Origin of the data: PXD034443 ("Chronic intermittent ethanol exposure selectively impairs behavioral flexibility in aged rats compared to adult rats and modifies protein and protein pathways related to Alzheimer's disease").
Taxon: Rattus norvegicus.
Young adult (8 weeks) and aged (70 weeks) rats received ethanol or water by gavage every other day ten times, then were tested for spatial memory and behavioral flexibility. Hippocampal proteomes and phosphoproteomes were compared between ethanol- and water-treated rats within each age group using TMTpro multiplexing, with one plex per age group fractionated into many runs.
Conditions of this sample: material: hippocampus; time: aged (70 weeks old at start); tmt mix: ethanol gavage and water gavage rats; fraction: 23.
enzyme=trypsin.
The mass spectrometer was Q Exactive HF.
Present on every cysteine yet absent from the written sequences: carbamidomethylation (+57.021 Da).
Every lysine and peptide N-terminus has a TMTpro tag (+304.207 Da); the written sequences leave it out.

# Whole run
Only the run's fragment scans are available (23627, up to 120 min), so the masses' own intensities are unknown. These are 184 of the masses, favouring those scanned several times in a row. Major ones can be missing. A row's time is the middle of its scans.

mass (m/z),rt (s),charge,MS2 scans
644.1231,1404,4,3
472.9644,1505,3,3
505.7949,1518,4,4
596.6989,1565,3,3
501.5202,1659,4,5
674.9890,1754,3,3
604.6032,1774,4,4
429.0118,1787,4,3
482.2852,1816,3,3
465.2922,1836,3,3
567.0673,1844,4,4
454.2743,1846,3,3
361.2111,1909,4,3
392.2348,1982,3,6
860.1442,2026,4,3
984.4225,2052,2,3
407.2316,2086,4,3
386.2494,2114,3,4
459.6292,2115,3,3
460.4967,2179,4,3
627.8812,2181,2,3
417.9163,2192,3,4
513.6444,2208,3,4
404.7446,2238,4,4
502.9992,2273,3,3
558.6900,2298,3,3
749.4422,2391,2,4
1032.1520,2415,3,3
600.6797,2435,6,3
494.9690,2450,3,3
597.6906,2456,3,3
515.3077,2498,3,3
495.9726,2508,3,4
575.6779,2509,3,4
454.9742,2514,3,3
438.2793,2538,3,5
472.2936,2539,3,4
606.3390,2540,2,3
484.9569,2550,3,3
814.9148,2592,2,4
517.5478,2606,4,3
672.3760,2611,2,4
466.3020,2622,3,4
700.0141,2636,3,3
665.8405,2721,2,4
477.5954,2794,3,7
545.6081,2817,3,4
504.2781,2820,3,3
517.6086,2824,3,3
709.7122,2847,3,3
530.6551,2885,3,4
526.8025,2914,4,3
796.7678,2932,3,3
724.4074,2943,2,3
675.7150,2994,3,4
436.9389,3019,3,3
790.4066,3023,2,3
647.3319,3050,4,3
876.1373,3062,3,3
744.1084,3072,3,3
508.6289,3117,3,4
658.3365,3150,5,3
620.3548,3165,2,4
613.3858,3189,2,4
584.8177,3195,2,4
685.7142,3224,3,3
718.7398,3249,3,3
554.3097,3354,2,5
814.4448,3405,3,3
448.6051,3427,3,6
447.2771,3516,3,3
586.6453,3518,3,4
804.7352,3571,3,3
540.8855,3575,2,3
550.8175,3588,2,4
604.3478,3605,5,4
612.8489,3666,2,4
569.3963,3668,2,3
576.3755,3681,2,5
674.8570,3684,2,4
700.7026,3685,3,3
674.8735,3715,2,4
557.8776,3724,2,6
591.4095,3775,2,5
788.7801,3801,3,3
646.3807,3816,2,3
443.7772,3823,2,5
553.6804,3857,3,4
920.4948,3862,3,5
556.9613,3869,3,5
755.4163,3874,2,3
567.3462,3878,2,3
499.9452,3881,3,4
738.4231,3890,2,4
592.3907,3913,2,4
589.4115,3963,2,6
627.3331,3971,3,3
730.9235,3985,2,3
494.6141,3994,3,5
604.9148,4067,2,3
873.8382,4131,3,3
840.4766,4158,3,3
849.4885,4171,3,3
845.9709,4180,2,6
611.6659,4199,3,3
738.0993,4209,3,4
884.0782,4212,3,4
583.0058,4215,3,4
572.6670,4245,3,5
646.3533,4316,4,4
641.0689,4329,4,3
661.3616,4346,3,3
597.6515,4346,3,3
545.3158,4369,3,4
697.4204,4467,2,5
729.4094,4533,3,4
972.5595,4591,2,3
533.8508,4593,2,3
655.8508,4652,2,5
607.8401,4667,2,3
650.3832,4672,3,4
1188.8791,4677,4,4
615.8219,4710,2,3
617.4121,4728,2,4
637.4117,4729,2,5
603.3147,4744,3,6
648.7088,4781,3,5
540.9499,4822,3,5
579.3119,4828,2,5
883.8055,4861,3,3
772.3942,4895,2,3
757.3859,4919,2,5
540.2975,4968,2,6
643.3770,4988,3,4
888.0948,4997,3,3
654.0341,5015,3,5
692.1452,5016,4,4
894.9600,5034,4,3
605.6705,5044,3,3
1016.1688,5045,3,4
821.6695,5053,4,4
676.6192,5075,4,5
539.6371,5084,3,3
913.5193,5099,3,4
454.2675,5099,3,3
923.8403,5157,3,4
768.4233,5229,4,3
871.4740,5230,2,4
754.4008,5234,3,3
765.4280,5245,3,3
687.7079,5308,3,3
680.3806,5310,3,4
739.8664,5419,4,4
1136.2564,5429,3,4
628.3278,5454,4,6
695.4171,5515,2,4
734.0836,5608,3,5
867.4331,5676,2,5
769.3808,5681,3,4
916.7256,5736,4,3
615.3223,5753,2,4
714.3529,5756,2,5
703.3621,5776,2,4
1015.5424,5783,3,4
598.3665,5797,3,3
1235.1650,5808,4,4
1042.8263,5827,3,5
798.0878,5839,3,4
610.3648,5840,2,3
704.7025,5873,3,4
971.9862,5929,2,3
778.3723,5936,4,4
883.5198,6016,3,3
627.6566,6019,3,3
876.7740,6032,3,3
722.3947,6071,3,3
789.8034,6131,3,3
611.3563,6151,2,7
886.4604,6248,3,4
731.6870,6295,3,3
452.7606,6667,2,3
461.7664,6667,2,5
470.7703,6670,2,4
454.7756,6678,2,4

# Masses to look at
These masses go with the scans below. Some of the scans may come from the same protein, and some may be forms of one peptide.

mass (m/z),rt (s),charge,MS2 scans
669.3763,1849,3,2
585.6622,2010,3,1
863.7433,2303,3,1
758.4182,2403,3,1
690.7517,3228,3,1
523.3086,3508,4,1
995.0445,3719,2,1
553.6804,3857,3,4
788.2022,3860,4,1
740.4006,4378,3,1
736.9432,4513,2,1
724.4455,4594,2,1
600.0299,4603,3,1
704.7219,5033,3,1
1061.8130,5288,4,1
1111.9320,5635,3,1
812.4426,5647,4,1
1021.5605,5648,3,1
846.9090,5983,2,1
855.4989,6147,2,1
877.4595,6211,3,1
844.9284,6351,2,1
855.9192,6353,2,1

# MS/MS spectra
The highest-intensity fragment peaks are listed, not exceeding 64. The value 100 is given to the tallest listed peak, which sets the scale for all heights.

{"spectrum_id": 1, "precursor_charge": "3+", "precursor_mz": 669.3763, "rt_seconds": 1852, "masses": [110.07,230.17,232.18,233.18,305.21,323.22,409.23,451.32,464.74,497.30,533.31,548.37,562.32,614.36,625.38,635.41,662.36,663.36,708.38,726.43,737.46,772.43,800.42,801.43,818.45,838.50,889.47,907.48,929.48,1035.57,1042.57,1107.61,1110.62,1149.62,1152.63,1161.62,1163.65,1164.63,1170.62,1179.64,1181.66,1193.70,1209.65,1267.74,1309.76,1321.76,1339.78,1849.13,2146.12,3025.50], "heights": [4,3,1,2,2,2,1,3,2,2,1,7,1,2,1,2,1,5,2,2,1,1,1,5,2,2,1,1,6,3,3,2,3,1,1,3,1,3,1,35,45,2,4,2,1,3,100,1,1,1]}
Candidate peptides:
#1 EGATHQLQTTSPK, probability 90%
From: RNA binding motif protein 26 (Rbm26, D3ZRC3)
Interpreted peaks:
imm(H)	110.07
whole tag	305.21
y1	451.32
b6(2+)	464.74
y2	548.37
b3	562.32
y3	635.41
b4	663.36
a5	772.43
b5	800.42

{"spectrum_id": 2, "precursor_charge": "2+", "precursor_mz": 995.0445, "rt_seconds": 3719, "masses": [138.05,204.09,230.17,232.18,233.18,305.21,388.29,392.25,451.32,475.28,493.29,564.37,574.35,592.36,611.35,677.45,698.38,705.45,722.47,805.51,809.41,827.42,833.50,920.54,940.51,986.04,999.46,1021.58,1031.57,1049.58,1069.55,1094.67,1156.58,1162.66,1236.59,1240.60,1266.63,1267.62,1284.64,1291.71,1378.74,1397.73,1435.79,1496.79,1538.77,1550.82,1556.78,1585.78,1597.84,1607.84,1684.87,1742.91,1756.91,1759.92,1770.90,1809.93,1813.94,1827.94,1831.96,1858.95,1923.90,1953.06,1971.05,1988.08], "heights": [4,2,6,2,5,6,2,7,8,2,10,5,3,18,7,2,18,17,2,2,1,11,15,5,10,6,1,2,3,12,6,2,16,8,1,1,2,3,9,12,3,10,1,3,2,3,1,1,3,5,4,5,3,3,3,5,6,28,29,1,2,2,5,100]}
Candidate peptides:
#1 STVLQSELESCK, probability 99%
From: Geranylgeranyl transferase type-2 subunit alpha (Rabggta, Q08602)
Interpreted peaks:
whole tag	305.21
b1	392.25
y1	451.32
b2-H2O	475.28
b2	493.29
a3	564.37
b3-H2O	574.35
b3	592.36
y2	611.35
a4	677.45
y3	698.38
b4	705.45
a5	805.51
y4-H2O	809.41
y4	827.42
b5	833.50
b6	920.54
y5	940.51
parent-H2O(2+)	986.04
a7	1021.58
b7-H2O	1031.57
b7	1049.58
y6	1069.55
y7	1156.58
b8	1162.66
y8-H2O	1266.63
y8-NH3	1267.62
y8	1284.64
b9	1291.71
b10	1378.74
y9	1397.73
y10	1496.79
b11	1538.77
y11	1597.84

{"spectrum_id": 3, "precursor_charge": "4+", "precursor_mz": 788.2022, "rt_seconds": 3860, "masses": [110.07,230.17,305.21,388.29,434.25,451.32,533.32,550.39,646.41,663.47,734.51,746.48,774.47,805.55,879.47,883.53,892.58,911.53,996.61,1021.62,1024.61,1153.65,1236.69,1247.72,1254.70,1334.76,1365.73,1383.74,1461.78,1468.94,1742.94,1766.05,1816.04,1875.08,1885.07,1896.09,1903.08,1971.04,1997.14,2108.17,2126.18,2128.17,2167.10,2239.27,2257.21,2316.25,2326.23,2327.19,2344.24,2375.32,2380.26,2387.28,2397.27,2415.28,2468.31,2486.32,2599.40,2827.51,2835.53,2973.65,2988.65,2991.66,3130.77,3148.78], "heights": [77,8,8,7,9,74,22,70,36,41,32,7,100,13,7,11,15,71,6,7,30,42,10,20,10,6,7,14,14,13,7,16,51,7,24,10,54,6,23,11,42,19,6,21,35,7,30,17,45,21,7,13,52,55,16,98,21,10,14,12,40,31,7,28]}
Candidate peptides:
#1 EVLQHLETEKSPEESAALVK, probability 99%
From: Geranylgeranyl transferase type-2 subunit alpha (Rabggta, Q08602)
Interpreted peaks:
imm(H)	110.07
whole tag	305.21
b1	434.25
y1	451.32
b2	533.32
y2	550.39
b3	646.41
y3	663.47
y4	734.51
a4	746.48
b4	774.47
y5	805.55
a5	883.53
y6	892.58
b5	911.53
a6	996.61
y7	1021.62
b6	1024.61
b7	1153.65
b8-H2O	1236.69
y9	1247.72
b8	1254.70
b9-H2O	1365.73
b9	1383.74
b10	1816.04
a11	1875.08
b11-H2O	1885.07
y12	1896.09
b11	1903.08
y13	1997.14
y14-H2O	2108.17
y14	2126.18
y15	2239.27

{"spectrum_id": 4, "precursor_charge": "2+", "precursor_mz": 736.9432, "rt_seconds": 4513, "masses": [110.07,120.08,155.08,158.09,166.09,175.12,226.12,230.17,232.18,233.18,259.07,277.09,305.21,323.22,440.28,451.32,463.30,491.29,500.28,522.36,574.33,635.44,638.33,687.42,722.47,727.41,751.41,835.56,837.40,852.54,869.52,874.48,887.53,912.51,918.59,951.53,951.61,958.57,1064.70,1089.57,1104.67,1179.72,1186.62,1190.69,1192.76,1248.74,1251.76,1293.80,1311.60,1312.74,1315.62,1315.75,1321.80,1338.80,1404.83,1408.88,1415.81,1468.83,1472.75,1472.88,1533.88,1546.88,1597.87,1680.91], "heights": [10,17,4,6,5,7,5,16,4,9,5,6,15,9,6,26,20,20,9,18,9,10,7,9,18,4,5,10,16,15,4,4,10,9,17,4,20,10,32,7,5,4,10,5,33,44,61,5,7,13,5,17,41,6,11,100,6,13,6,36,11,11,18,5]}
Candidate peptides:
#1 WM[+15.9949]LSLAK, probability 99%
From: 2',3'-cyclic-nucleotide 3'-phosphodiesterase (Cnp, P13233)
Interpreted peaks:
whole tag	305.21
y1	451.32
a1	463.30
b1	491.29
y2	522.36
b2-CH4SO	574.33
y3	635.44
b2	638.33
b3-CH4SO	687.42
y4	722.47
b3	751.41
y5	835.56
b5-CH4SO	887.53
y6-CH4SO	918.59
b5	951.53
b6-CH4SO	958.57
parent	1472.88

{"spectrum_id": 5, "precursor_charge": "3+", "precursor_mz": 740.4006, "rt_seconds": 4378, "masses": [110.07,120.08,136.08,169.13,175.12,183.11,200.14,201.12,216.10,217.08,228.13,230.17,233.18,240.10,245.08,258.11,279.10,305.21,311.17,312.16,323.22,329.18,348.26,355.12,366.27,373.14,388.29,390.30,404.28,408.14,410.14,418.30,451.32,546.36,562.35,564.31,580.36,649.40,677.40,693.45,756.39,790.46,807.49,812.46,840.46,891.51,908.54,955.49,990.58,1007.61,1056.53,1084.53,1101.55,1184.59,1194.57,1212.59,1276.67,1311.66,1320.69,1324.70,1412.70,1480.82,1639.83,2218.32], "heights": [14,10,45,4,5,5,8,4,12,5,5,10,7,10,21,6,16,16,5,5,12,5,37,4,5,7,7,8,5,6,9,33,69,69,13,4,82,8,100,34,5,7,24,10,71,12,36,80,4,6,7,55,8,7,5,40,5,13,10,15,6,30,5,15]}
Candidate peptides:
#1 IQMYDEQVTNLEK, probability 99%
From: BICD cargo adaptor 1 (Bicd1, A0A8I5ZKI9)
Interpreted peaks:
imm(Y)	136.08
internal VT-H2O	183.11
internal QV-CO	200.14
internal VT	201.12
internal TN	216.10
internal DE-CO	217.08
internal QV	228.13
internal EQ-H2O	240.10
internal DE	245.08
internal EQ	258.11
internal YD	279.10
whole tag	305.21
internal QVT-H2O	311.17
internal QVT	329.18
internal DEQ-H2O	355.12
internal DEQ	373.14
a1	390.30
internal YDE	408.14
internal MYD	410.14
b1	418.30
y1	451.32
b2	546.36
y2-H2O	562.35
y2	580.36
a3	649.40
b3	677.40
y3	693.45
y4-NH3	790.46
y4	807.49
a4	812.46
b4	840.46
y5-NH3	891.51
y5	908.54
b5	955.49
y6-NH3	990.58
y6	1007.61
a6	1056.53
b6	1084.53
a7	1184.59
b7-H2O	1194.57
b7	1212.59
b8	1311.66
b9	1412.70
b11	1639.83

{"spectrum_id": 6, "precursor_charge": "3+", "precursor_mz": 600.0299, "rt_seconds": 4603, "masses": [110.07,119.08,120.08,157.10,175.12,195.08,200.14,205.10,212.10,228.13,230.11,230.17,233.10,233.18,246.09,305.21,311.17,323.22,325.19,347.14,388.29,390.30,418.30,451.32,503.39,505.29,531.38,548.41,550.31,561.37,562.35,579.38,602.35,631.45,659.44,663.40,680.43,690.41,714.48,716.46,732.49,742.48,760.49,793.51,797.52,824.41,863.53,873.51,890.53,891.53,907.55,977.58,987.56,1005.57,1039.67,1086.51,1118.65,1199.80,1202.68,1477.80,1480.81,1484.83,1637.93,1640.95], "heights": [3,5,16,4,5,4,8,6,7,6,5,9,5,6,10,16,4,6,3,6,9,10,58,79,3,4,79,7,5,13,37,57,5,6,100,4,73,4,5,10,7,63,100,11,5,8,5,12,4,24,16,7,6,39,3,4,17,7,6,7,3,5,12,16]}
Candidate peptides:
#1 LLQTMNLTQK, probability 99%
From: WASH complex subunit 4 (Washc4, A0ABK0LHS6)
Interpreted peaks:
internal NL-CO	200.14
internal TM-CO	205.10
internal QT-H2O	212.10
internal NL	228.13
internal QT	230.11
internal TM	233.10
internal MN	246.09
whole tag	305.21
internal TMN	347.14
a1	390.30
b1	418.30
y1	451.32
a2	503.39
b2	531.38
y2-H2O	561.37
y2-NH3	562.35
y2	579.38
a3	631.45
b3	659.44
y3-NH3	663.40
y3	680.43
a4	732.49
b4-H2O	742.48
b4	760.49
y4	793.51
a5	863.53
b5-H2O	873.51
y5-NH3	890.53
b5	891.53
y5	907.55
a6	977.58
b6-H2O	987.56
b6	1005.57
b7	1118.65
b8-NH3	1202.68

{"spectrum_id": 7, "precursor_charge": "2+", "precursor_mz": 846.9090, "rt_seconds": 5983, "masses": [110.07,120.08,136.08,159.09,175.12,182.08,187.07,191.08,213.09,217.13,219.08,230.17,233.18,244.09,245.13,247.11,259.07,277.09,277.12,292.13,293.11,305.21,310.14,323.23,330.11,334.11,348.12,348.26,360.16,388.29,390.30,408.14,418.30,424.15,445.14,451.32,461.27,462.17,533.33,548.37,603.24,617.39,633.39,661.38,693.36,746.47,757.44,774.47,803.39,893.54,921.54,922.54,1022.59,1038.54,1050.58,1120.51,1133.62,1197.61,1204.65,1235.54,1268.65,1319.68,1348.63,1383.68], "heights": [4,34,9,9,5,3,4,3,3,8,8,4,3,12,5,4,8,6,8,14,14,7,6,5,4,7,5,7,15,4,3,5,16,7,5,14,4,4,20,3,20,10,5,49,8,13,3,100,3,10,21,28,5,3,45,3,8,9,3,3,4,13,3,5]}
Candidate peptides:
#1 LDQLFEM[+15.9949]ADQY, probability 99%
From: 2',3'-cyclic-nucleotide 3'-phosphodiesterase (Cnp, P13233)
Interpreted peaks:
imm(F)	120.08
imm(Y)	136.08
y1	182.08
internal AD	187.07
internal M[+15.9949]A-CO	191.08
internal M[+15.9949]A	219.08
internal DQ	244.09
internal EM[+15.9949]-H2O	259.07
internal EM[+15.9949]	277.09
internal FE	277.12
y2-H2O	292.13
y2-NH3	293.11
whole tag	305.21
y2	310.14
internal EM[+15.9949]A-H2O	330.11
internal M[+15.9949]AD	334.11
internal EM[+15.9949]A	348.12
a1	390.30
y3-NH3	408.14
b1	418.30
internal FEM[+15.9949]	424.15
internal M[+15.9949]ADQ	462.17
b2	533.33
a3	633.39
b3	661.38
a4	746.47
b4-NH3	757.44
b4	774.47
a5	893.54
b5	921.54
a6	1022.59
b6	1050.58
b7-CH4SO	1133.62
b7	1197.61
b8-CH4SO	1204.65
b8	1268.65
b9-CH4SO	1319.68
b9	1383.68

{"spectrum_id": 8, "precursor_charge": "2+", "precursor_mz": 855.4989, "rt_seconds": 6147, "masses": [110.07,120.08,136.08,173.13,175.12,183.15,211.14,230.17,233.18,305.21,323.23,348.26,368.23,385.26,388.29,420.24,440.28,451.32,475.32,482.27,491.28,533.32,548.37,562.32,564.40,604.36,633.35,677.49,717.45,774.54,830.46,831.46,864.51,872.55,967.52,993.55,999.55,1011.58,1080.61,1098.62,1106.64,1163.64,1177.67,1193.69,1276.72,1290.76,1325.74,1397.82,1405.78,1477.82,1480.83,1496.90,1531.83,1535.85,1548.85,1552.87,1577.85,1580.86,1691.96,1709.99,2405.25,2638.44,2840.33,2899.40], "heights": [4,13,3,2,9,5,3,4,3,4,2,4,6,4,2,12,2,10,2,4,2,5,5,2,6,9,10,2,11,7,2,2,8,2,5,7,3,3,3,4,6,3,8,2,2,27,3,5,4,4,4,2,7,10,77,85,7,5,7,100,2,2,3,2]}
Candidate peptides:
#1 DLALFFSLNPIR, probability 99%
From: WASH complex subunit 4 (Washc4, A0ABK0LHS6)
Interpreted peaks:
imm(F)	120.08
y1	175.12
whole tag	305.21
y3-NH3	368.23
y3	385.26
b1	420.24
y4-NH3	482.27
b2	533.32
b3	604.36
b4	717.45
b5	864.51
y8	993.55
b6	1011.58
b7-H2O	1080.61
b7	1098.62
y9	1106.64
y10	1177.67
b8-H2O	1193.69
y11	1290.76
b9	1325.74
parent	1709.99

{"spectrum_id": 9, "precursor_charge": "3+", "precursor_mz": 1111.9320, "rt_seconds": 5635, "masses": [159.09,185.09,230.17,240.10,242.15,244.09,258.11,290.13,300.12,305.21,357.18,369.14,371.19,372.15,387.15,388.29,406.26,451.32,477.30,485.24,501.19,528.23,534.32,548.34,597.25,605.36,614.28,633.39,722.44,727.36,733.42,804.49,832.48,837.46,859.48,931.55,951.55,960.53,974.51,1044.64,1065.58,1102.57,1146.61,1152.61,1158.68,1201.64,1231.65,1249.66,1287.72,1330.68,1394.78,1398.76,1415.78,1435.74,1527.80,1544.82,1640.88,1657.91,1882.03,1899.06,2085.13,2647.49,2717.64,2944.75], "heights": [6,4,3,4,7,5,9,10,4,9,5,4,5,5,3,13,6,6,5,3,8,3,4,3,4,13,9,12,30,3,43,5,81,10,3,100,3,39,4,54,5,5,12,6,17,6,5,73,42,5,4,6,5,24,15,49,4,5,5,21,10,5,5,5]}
Candidate peptides:
#1 TAGAQVVLNEQELQLWPSDLDKPSS, probability 99%
From: 2',3'-cyclic-nucleotide 3'-phosphodiesterase (Cnp, P13233)
Interpreted peaks:
imm(W)	159.09
internal PS	185.09
internal EQ-H2O	240.10
internal LQ	242.15
internal NE	244.09
internal EQ	258.11
y3	290.13
internal PSD	300.12
whole tag	305.21
internal LNE	357.18
internal EQE-H2O	369.14
internal QEL	371.19
internal NEQ	372.15
internal EQE	387.15
b1	406.26
b2	477.30
internal LNEQ	485.24
internal NEQE	501.19
internal PSDLD	528.23
b3	534.32
internal DK	548.34
b4	605.36
y4	722.44
b5	733.42
a6	804.49
b6	832.48
y5	837.46
b7	931.55
internal PSDLDK	960.53
b8	1044.64
y7	1065.58
y8	1152.61
b9	1158.68
y9-H2O	1231.65
y9	1249.66
b10	1287.72
b11-NH3	1398.76
b11	1415.78
y10	1435.74
b12-NH3	1527.80
b12	1544.82
b13-NH3	1640.88
b13	1657.91
b15-NH3	1882.03
b15	1899.06
b16	2085.13

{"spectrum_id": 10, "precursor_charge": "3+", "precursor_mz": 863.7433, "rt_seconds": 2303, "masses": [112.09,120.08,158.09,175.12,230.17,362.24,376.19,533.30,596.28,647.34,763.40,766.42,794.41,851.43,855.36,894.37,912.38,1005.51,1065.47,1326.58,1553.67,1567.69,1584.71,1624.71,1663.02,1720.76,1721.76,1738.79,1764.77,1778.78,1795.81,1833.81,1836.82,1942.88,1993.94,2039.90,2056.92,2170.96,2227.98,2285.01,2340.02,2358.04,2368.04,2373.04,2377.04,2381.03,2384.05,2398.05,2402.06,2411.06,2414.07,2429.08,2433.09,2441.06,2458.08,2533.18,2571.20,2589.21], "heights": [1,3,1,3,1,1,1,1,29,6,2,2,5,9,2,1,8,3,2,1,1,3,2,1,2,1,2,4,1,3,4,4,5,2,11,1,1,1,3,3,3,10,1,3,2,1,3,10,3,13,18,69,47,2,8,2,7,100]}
Candidate peptides:
#1 GGGGNFGPGPGSNFR[+14.0157]GGSDGYGSGR, probability 90%
From: Heterogeneous nuclear ribonucleoproteins A2/B1 (Hnrnpa2b1, A7VJC2)
Interpreted peaks:
imm(R-NH3)	112.09
imm(F)	120.08
y1-NH3	158.09
y1	175.12
b1	362.24
y4	376.19
b4	533.30
y6	596.28
b5	647.34
a6	766.42
b6	794.41
b7	851.43
y9	855.36
y10-H2O	894.37
y10	912.38
b9	1005.51
y11-NH3	1065.47
y13-NH3	1326.58
y16-NH3	1567.69
y16	1584.71
y17-NH3	1624.71
y18-H2O	1720.76
y18-NH3	1721.76
y18	1738.79
y19-NH3	1778.78
y19	1795.81
y20	1942.88
b19	1993.94
y21-NH3	2039.90
y21	2056.92
y23	2170.96
y24	2227.98
parent	2589.21

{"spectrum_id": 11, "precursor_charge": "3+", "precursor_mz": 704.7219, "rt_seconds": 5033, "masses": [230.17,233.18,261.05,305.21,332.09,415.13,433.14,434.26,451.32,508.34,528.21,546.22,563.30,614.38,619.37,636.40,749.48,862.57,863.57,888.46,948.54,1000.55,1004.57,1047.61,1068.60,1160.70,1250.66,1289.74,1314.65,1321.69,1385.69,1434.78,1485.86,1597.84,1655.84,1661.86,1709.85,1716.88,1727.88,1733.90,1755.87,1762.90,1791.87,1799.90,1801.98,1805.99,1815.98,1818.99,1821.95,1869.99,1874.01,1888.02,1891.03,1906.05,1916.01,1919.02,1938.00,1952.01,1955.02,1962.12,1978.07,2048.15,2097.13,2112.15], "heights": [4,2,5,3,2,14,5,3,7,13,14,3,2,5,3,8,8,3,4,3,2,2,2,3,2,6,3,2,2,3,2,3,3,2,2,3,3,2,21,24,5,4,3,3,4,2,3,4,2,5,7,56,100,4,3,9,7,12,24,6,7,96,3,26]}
Candidate peptides: unknown

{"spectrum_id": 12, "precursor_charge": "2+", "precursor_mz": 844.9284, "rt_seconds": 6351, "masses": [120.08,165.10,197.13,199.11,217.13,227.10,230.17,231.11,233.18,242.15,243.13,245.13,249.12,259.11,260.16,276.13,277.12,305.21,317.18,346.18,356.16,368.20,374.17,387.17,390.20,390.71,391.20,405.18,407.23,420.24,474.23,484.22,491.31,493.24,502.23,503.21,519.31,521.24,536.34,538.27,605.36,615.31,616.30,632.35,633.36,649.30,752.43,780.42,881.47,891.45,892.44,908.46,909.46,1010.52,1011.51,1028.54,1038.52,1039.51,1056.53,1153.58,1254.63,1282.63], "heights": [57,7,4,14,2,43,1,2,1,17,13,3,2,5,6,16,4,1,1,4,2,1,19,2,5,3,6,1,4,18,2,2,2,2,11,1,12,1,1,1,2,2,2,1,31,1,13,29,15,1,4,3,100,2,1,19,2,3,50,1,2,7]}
Candidate peptides:
#1 DVNFEFPEFQL, probability 99%
From: Small ribosomal subunit protein eS7 (Rps7, P62083)
Interpreted peaks:
imm(F)	120.08
internal PE-CO	199.11
internal FP-CO	217.13
internal PE	227.10
y2-H2O	242.15
y2-NH3	243.13
internal FP	245.13
internal FE-CO	249.12
internal FE-H2O	259.11
y2	260.16
internal FQ	276.13
internal FE	277.12
whole tag	305.21
internal EFP-H2O	356.16
internal EFP	374.17
internal EFQ-H2O	387.17
y3-NH3	390.20
internal EFQ	405.18
y3	407.23
b1	420.24
a2	491.31
internal PEFQ	502.23
internal EFPE	503.21
b2	519.31
internal FEFP	521.24
a3	605.36
y5-H2O	615.31
y5-NH3	616.30
b3	633.36
a4	752.43
b4	780.42
a5	881.47
b5-H2O	891.45
b5-NH3	892.44
b5	909.46
a6	1028.54
b6-H2O	1038.52
b6-NH3	1039.51
b6	1056.53
b7	1153.58
a8	1254.63
b8	1282.63

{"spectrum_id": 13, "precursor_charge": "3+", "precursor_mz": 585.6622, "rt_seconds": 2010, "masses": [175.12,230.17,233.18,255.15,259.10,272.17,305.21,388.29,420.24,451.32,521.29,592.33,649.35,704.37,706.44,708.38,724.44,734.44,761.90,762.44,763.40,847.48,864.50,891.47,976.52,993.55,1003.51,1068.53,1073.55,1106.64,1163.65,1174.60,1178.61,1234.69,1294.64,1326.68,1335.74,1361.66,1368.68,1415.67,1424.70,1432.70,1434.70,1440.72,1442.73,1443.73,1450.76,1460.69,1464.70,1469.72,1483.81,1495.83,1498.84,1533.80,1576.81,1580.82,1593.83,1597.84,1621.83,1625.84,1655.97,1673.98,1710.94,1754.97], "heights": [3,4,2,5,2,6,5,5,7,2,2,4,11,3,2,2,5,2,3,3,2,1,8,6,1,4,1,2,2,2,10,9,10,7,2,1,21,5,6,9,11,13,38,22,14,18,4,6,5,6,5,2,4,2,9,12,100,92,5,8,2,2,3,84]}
Candidate peptides:
#1 DTAGLECKPR, probability 99%
From: Arsenite-resistance protein 2 (Srrt, A0A8I6AM26)
Interpreted peaks:
y1	175.12
y2-NH3	255.15
y2	272.17
whole tag	305.21
b1	420.24
b2	521.29
b3	592.33
b4	649.35
a5	734.44
b5	762.44
y4-NH3	847.48
y4	864.50
b6	891.47
y5-NH3	976.52
y5	993.55
y6	1106.64
y7	1163.65
y8	1234.69
y9	1335.74
b8	1483.81
parent	1754.97

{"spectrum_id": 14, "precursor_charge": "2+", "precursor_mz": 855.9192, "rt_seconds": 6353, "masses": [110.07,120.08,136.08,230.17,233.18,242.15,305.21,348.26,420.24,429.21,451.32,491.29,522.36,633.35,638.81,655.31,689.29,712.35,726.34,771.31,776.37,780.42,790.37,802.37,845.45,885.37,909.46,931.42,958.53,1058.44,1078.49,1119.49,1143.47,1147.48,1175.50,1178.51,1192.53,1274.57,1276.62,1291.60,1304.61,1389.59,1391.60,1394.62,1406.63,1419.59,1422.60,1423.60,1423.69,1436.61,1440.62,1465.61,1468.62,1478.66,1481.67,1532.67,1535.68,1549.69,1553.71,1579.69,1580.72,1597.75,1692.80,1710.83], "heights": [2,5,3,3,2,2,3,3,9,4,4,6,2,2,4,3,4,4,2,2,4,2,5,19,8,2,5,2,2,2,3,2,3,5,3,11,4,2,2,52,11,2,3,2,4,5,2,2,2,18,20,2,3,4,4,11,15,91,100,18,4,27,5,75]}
Against scan 12, this peptide measures about 21.98 Da heavier. The peaks in common include scan 12's b1, b3, b4 and b5. Moved by the same mass: that scan's b8 to 1304.61.
Candidate peptides:
#1 DVNFEFPEFQL with a sodium ion in place of a proton (+21.982 Da); the site is not settled, probability 90%
From: Small ribosomal subunit protein eS7 (Rps7, P62083)
Interpreted peaks:
imm(F)	120.08
y2-H2O	242.15
whole tag	305.21
b1	420.24
b3	633.35
y5	655.31
b4	780.42
y6	802.37
b5	909.46
y7	931.42
y8	1078.49
y9-NH3	1175.50
y9	1192.53
y10-NH3	1274.57
a8	1276.62
y10	1291.60
b8	1304.61
parent	1710.83

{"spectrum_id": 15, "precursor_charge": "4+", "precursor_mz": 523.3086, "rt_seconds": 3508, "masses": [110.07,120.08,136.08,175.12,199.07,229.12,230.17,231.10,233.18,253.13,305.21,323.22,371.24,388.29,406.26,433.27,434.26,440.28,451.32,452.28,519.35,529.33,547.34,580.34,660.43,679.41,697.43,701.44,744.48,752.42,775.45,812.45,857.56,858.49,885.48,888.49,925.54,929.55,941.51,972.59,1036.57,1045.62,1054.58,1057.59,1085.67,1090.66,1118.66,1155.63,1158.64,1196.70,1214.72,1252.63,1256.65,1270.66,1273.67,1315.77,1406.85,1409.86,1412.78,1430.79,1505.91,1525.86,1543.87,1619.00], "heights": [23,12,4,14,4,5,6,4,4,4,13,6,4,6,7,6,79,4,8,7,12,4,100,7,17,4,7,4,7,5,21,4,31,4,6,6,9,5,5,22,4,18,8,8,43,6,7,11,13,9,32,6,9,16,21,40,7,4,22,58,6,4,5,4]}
Candidate peptides:
#1 ELLDTELDLHKR, probability 99%
From: a variant or close relative of RNA binding motif protein 26 (Rbm26, D3ZRC3)
Interpreted peaks:
imm(H)	110.07
y1	175.12
internal LD	229.12
internal TE	231.10
whole tag	305.21
a1	406.26
b1	434.26
a2	519.35
b2-H2O	529.33
b2	547.34
b3	660.43
y3	744.48
b4	775.45
y4	857.56
b5-H2O	858.49
y5	972.59
y6	1085.67
y7-H2O	1196.70
y7	1214.72
y8	1315.77
y9-H2O	1412.78
y9	1430.79
y10-H2O	1525.86
y10	1543.87

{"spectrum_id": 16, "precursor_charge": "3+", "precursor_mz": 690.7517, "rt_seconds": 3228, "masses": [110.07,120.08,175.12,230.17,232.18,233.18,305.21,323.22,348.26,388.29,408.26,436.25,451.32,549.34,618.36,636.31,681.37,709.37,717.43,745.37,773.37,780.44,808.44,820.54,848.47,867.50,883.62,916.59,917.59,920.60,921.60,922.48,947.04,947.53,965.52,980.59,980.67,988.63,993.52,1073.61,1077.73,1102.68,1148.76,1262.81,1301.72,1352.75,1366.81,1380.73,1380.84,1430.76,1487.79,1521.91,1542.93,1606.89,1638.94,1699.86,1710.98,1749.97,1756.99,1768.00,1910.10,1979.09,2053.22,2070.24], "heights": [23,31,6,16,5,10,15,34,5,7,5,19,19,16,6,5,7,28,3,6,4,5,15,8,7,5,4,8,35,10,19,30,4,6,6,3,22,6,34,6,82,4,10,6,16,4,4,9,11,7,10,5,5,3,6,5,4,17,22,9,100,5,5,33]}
Candidate peptides:
#1 MLCVNAPPKK, probability 99%
From: Protein FAM98A (Fam98a, Q5FWT1)
Interpreted peaks:
whole tag	305.21
a1	408.26
b1	436.25
y1	451.32
b2	549.34
a3	681.37
b3	709.37
a4	780.44
b4	808.44
y2	883.62
b5	922.48
a6	965.52
y3	980.67
b6	993.52
y4	1077.73
y5	1148.76
y6	1262.81
y8	1521.91
parent	2070.24

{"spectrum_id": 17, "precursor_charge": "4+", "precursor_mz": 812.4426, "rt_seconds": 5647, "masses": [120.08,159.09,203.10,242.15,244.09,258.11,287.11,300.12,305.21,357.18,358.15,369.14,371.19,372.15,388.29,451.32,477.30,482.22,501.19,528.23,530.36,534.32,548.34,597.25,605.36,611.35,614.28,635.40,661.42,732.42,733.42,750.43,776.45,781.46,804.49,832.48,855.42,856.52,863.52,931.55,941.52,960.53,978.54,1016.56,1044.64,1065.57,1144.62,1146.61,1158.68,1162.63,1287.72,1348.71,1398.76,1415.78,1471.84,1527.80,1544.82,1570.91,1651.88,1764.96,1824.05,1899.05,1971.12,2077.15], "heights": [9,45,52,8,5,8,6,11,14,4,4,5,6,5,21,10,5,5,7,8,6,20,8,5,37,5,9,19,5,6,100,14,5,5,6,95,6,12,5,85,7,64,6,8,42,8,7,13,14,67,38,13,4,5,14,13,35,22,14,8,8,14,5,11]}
Relative to scan 9, the neutral mass is about 87.03 Da lighter. Recurring here: scan 9's b6, b7, b8, b9, b10, b11, b12 and b15. Shifted by that mass: that scan's y3 to 203.10 (y2 here), y4 to 635.40 (y3 here), y5 to 750.43 (y4 here), y7 to 978.54 (y6 here), y8 to 1065.57 (y7 here).
Candidate peptides:
#1 TAGAQVVLNEQELQLWPSDLDKPS, probability 99%
From: 2',3'-cyclic-nucleotide 3'-phosphodiesterase (Cnp, P13233)
Interpreted peaks:
imm(W)	159.09
y2	203.10
internal LQ	242.15
internal NE	244.09
internal EQ	258.11
internal PSD	300.12
whole tag	305.21
internal LNE	357.18
internal QEL	371.19
internal NEQ	372.15
b2	477.30
internal NEQE	501.19
internal PSDLD	528.23
internal KP	530.36
b3	534.32
internal DK	548.34
b4	605.36
y3	635.40
internal LDK	661.42
y4-H2O	732.42
b5	733.42
y4	750.43
internal DLDK	776.45
a6	804.49
b6	832.48
y5	863.52
b7	931.55
y6-H2O	960.53
y6	978.54
b8	1044.64
y7	1065.57
y8-H2O	1144.62
b9	1158.68
y8	1162.63
b10	1287.72
y9	1348.71
b11-NH3	1398.76
b11	1415.78
b12-NH3	1527.80
b12	1544.82
b15	1899.05

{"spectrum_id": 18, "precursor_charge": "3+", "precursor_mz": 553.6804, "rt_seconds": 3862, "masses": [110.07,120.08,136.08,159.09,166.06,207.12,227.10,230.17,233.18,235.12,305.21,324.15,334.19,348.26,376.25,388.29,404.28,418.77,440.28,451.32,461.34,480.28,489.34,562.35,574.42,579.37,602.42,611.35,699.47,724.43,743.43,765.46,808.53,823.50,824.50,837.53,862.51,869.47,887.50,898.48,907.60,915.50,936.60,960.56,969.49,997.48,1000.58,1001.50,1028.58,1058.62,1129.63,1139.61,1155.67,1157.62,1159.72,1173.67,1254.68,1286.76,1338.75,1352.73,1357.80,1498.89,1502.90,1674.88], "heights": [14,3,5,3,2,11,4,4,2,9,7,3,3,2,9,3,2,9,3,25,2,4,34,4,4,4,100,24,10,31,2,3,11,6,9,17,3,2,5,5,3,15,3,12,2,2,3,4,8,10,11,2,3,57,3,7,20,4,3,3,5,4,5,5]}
Candidate peptides:
#1 ALLPHVLCK, probability 99%
From: Heterogeneous nuclear ribonucleoprotein U-like protein 2 (Hnrnpul2, A6HZV0)
Interpreted peaks:
imm(H)	110.07
internal PH-CO	207.12
internal PH	235.12
whole tag	305.21
internal PHV	334.19
a1	348.26
b1	376.25
b5(2+)	418.77
y1	451.32
a2	461.34
b2	489.34
a3	574.42
b3	602.42
y2	611.35
b4	699.47
y3	724.43
y4	823.50
y5	960.56

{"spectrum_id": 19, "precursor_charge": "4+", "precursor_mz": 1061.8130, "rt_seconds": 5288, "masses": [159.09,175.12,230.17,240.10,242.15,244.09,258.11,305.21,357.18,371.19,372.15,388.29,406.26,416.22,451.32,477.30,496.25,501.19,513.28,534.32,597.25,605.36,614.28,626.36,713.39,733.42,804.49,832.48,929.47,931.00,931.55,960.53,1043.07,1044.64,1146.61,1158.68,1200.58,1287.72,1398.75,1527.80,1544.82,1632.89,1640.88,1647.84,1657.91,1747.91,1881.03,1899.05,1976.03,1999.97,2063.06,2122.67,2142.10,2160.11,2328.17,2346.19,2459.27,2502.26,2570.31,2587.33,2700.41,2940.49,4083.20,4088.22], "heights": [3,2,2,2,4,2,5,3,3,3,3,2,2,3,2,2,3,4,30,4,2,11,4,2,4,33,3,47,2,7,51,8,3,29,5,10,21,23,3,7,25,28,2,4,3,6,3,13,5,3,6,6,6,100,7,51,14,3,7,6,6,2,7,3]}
Relative to scan 9, the neutral mass is about 910.45 Da heavier. Recurring here: scan 9's b6, b7, b8, b9, b10, b12, b13 and b15. Moved by the same mass: scan 9's y3 to 1200.58 (y12 here), y4 to 1632.89 (y13 here), y5 to 1747.91 (y14 here), y7 to 1976.03 (y16 here), y8 to 2063.06 (y17 here).
Candidate peptides:
#1 TAGAQVVLNEQELQLWPSDLDKPSSSESLPPGSR, probability 99%
From: 2',3'-cyclic-nucleotide 3'-phosphodiesterase (Cnp, P13233)
Interpreted peaks:
imm(W)	159.09
y1	175.12
internal EQ-H2O	240.10
internal LQ	242.15
internal NE	244.09
internal EQ	258.11
whole tag	305.21
internal LNE	357.18
internal QEL	371.19
internal NEQ	372.15
b1	406.26
y4	416.22
b2	477.30
y5-NH3	496.25
internal NEQE	501.19
y5	513.28
b3	534.32
b4	605.36
y6	626.36
y7	713.39
b5	733.42
a6	804.49
b6	832.48
y9	929.47
y15(2+)	931.00
b7	931.55
internal PSDLDK	960.53
b8	1044.64
b9	1158.68
y12	1200.58
b10	1287.72
b11-NH3	1398.75
b12-NH3	1527.80
b12	1544.82
y13	1632.89
b13-NH3	1640.88
b13	1657.91
y14	1747.91
b15-H2O	1881.03
b15	1899.05
y16	1976.03
y17	2063.06
y18-H2O	2142.10
y18	2160.11
y19-H2O	2328.17
y19	2346.19
y20	2459.27
y21-NH3	2570.31
y21	2587.33
y22	2700.41
y24-NH3	2940.49

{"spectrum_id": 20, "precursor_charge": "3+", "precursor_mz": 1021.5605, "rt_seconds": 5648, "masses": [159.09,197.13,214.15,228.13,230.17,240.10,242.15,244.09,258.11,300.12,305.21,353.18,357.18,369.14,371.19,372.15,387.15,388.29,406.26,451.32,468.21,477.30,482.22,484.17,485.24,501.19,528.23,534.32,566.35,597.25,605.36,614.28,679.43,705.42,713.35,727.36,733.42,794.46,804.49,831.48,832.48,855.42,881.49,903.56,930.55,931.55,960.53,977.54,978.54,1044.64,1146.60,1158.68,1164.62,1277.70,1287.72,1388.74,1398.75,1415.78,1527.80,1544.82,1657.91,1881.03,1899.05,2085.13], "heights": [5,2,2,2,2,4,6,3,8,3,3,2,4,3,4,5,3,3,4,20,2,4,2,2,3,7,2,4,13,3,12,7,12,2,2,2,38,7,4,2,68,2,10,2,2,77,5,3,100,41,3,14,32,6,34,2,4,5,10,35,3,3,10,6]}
Against scan 17, the neutral mass is about 184.08 Da lighter. Recurring here: scan 17's b6, b7, b8, b9, b10, b11, b12 and b15. Moved by the same mass: scan 17's y3 to 451.32 (y1 here), y4 to 566.35 (y2 here), y5 to 679.43 (y3 here), y6 to 794.46 (y4 here), y7 to 881.49 (y5 here).
Candidate peptides:
#1 TAGAQVVLNEQELQLWPSDLDK, probability 99%
From: 2',3'-cyclic-nucleotide 3'-phosphodiesterase (Cnp, P13233)
Interpreted peaks:
imm(W)	159.09
internal LQ-CO	214.15
internal QV	228.13
internal EQ-H2O	240.10
internal LQ	242.15
internal NE	244.09
internal EQ	258.11
internal PSD	300.12
whole tag	305.21
internal QEL-H2O	353.18
internal LNE	357.18
internal EQE-H2O	369.14
internal QEL	371.19
internal NEQ	372.15
internal EQE	387.15
b1	406.26
y1	451.32
b2	477.30
internal LNEQ	485.24
internal NEQE	501.19
internal PSDLD	528.23
b3	534.32
y2	566.35
b4	605.36
y3	679.43
a5	705.42
b5	733.42
y4	794.46
a6	804.49
b6	832.48
y5	881.49
a7	903.56
b7	931.55
y6-H2O	960.53
y6	978.54
b8	1044.64
y7-H2O	1146.60
b9	1158.68
y7	1164.62
y8	1277.70
b10	1287.72
y9-NH3	1388.74
b11-NH3	1398.75
b11	1415.78
b12-NH3	1527.80
b12	1544.82
b13	1657.91
b15-H2O	1881.03
b15	1899.05
b16	2085.13

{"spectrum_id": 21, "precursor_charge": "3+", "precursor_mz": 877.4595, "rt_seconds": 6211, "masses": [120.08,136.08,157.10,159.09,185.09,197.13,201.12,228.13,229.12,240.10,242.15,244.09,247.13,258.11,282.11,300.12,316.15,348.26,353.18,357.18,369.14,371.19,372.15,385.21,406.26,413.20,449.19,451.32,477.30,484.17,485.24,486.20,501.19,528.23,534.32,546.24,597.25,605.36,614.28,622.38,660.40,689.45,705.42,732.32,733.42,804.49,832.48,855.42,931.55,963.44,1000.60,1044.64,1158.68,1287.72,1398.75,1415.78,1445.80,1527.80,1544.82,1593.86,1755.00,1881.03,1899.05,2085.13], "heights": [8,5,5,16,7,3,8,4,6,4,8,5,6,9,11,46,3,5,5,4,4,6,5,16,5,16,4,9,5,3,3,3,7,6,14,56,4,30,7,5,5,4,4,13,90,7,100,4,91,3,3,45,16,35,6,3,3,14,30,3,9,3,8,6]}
Relative to scan 20, the neutral mass is about 432.30 Da lighter. The peaks in common include that scan's b7, b8, b9, b10, b11, b12, b15 and b16. Moved by the same mass: scan 20's y3 to 247.13 (y2 here), y5 to 449.19 (y4 here), y6 to 546.24 (y5 here), y7 to 732.32 (y6 here).
Candidate peptides:
#1 TAGAQVVLNEQELQLWPSDLD, probability 99%
From: 2',3'-cyclic-nucleotide 3'-phosphodiesterase (Cnp, P13233)
Interpreted peaks:
internal PS-CO	157.10
imm(W)	159.09
internal PS	185.09
internal QV	228.13
y2-H2O	229.12
internal EQ-H2O	240.10
internal LQ	242.15
internal NE	244.09
y2	247.13
internal EQ	258.11
internal PSD-H2O	282.11
internal PSD	300.12
internal SDL	316.15
internal QEL-H2O	353.18
internal LNE	357.18
internal QEL	371.19
internal NEQ	372.15
b1	406.26
internal PSDL	413.20
y4	449.19
b2	477.30
internal LNEQ	485.24
internal WPSD	486.20
internal NEQE	501.19
y5-H2O	528.23
b3	534.32
y5	546.24
b4	605.36
a5	705.42
y6	732.32
b5	733.42
a6	804.49
b6	832.48
b7	931.55
b8	1044.64
b9	1158.68
b10	1287.72
b11-NH3	1398.75
b11	1415.78
b12-NH3	1527.80
b12	1544.82
b15-H2O	1881.03
b15	1899.05
b16	2085.13

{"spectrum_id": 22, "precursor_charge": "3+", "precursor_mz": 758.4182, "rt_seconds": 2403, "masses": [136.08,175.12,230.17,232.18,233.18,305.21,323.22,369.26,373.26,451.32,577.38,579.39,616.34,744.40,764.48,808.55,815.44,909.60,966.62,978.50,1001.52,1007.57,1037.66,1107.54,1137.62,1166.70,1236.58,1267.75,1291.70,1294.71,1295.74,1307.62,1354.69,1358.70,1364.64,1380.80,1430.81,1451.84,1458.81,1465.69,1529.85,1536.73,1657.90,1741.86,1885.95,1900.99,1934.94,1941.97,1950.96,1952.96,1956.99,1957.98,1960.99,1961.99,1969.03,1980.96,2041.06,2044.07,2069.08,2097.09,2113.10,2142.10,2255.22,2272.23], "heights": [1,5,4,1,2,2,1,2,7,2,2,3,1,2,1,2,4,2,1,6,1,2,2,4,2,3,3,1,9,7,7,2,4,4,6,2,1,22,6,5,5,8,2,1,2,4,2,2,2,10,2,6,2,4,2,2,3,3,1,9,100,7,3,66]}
Candidate peptides:
#1 KATGAEEYAQQDVVR, probability 99%
From: 2',3'-cyclic-nucleotide 3'-phosphodiesterase (Cnp, P13233)
Interpreted peaks:
imm(Y)	136.08
y1	175.12
whole tag	305.21
b1(2+)	369.26
y3	373.26
y5	616.34
y6	744.40
b2	808.55
y7	815.44
b3	909.60
b4	966.62
y8	978.50
b5	1037.66
y9	1107.54
b6	1166.70
y10	1236.58
a7	1267.75
b7	1295.74
y11	1307.62
y12	1364.64
a8	1430.81
b8	1458.81
y13	1465.69
b9	1529.85
y14	1536.73
b10	1657.90
b12	1900.99

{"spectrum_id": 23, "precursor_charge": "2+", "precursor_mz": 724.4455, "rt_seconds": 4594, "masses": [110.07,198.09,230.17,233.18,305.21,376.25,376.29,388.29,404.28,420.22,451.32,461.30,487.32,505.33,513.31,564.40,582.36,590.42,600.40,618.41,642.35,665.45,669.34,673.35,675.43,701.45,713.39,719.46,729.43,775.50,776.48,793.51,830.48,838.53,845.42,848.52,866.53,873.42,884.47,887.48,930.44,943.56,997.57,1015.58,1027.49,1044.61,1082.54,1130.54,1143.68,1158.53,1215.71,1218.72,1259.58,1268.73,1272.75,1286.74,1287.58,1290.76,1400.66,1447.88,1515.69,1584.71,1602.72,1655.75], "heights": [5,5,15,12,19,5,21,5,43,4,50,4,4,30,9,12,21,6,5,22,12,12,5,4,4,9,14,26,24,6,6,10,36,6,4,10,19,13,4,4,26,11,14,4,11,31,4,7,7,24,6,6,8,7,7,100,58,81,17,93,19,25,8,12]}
Candidate peptides:
#1 VTITFMK, probability 99%
From: Serine/threonine-protein phosphatase 5 (Ppp5c, P53042)
Interpreted peaks:
whole tag	305.21
a1	376.29
b1	404.28
y1	451.32
b2-H2O	487.32
b2	505.33
y2	582.36
a3	590.42
b3-H2O	600.40
b3	618.41
b4-H2O	701.45
b4	719.46
y3	729.43
y4	830.48
a5	838.53
b5-H2O	848.52
b5	866.53
y5	943.56
b6	997.57
y6	1044.61
parent	1447.88

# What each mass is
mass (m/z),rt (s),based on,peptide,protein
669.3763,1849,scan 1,EGATHQLQTTSPK,Rbm26
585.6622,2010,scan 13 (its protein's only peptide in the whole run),DTAGLECKPR,Srrt (rests on one peptide)
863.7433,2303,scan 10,GGGGNFGPGPGSNFR[+14.0157]GGSDGYGSGR,Hnrnpa2b1
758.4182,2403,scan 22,KATGAEEYAQQDVVR,Cnp
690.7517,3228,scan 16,MLCVNAPPKK,Fam98a
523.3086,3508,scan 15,ELLDTELDLHKR,a variant or close relative of Rbm26
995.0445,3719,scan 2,STVLQSELESCK,Rabggta
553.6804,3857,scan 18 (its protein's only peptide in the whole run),ALLPHVLCK,Hnrnpul2 (rests on one peptide)
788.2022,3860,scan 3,EVLQHLETEKSPEESAALVK,Rabggta
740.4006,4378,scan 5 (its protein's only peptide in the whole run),IQMYDEQVTNLEK,Bicd1 (rests on one peptide)
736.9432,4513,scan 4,WM[+15.9949]LSLAK,Cnp
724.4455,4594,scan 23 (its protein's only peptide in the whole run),VTITFMK,Ppp5c (rests on one peptide)
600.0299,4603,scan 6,LLQTMNLTQK,Washc4
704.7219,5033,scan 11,unassigned,-
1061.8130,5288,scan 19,TAGAQVVLNEQELQLWPSDLDKPSSSESLPPGSR,Cnp
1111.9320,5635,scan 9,TAGAQVVLNEQELQLWPSDLDKPSS,Cnp
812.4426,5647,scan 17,TAGAQVVLNEQELQLWPSDLDKPS,Cnp
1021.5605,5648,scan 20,TAGAQVVLNEQELQLWPSDLDK,Cnp
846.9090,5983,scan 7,LDQLFEM[+15.9949]ADQY,Cnp
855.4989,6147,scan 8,DLALFFSLNPIR,Washc4
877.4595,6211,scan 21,TAGAQVVLNEQELQLWPSDLD,Cnp
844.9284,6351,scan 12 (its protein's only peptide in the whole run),DVNFEFPEFQL,Rps7 (rests on one peptide)
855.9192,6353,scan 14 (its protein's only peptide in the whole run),"DVNFEFPEFQL and a sodium ion in place of a proton (+21.982 Da), position not fixed by the fragments",Rps7 (rests on one peptide)

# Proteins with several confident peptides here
- Scans 1 and 15: 2 peptides of RNA binding motif protein 26 (Rbm26, D3ZRC3) or of its close relatives.
- Scans 2 and 3: 2 peptides of Geranylgeranyl transferase type-2 subunit alpha (Rabggta, Q08602). These scans cover residues 71-90 and 361-372 of its 567 residues.
- Scans 4, 7, 9, 17, 19, 20, 21 and 22: 8 peptides of 2',3'-cyclic-nucleotide 3'-phosphodiesterase (Cnp, P13233). These scans cover residues 130-140, 260-274, 294-327 and 379-385 of its 420 residues.
- Scans 6 and 8: 2 peptides of WASH complex subunit 4 (Washc4, A0ABK0LHS6). These scans cover residues 706-717 and 1102-1111 of its 1188 residues.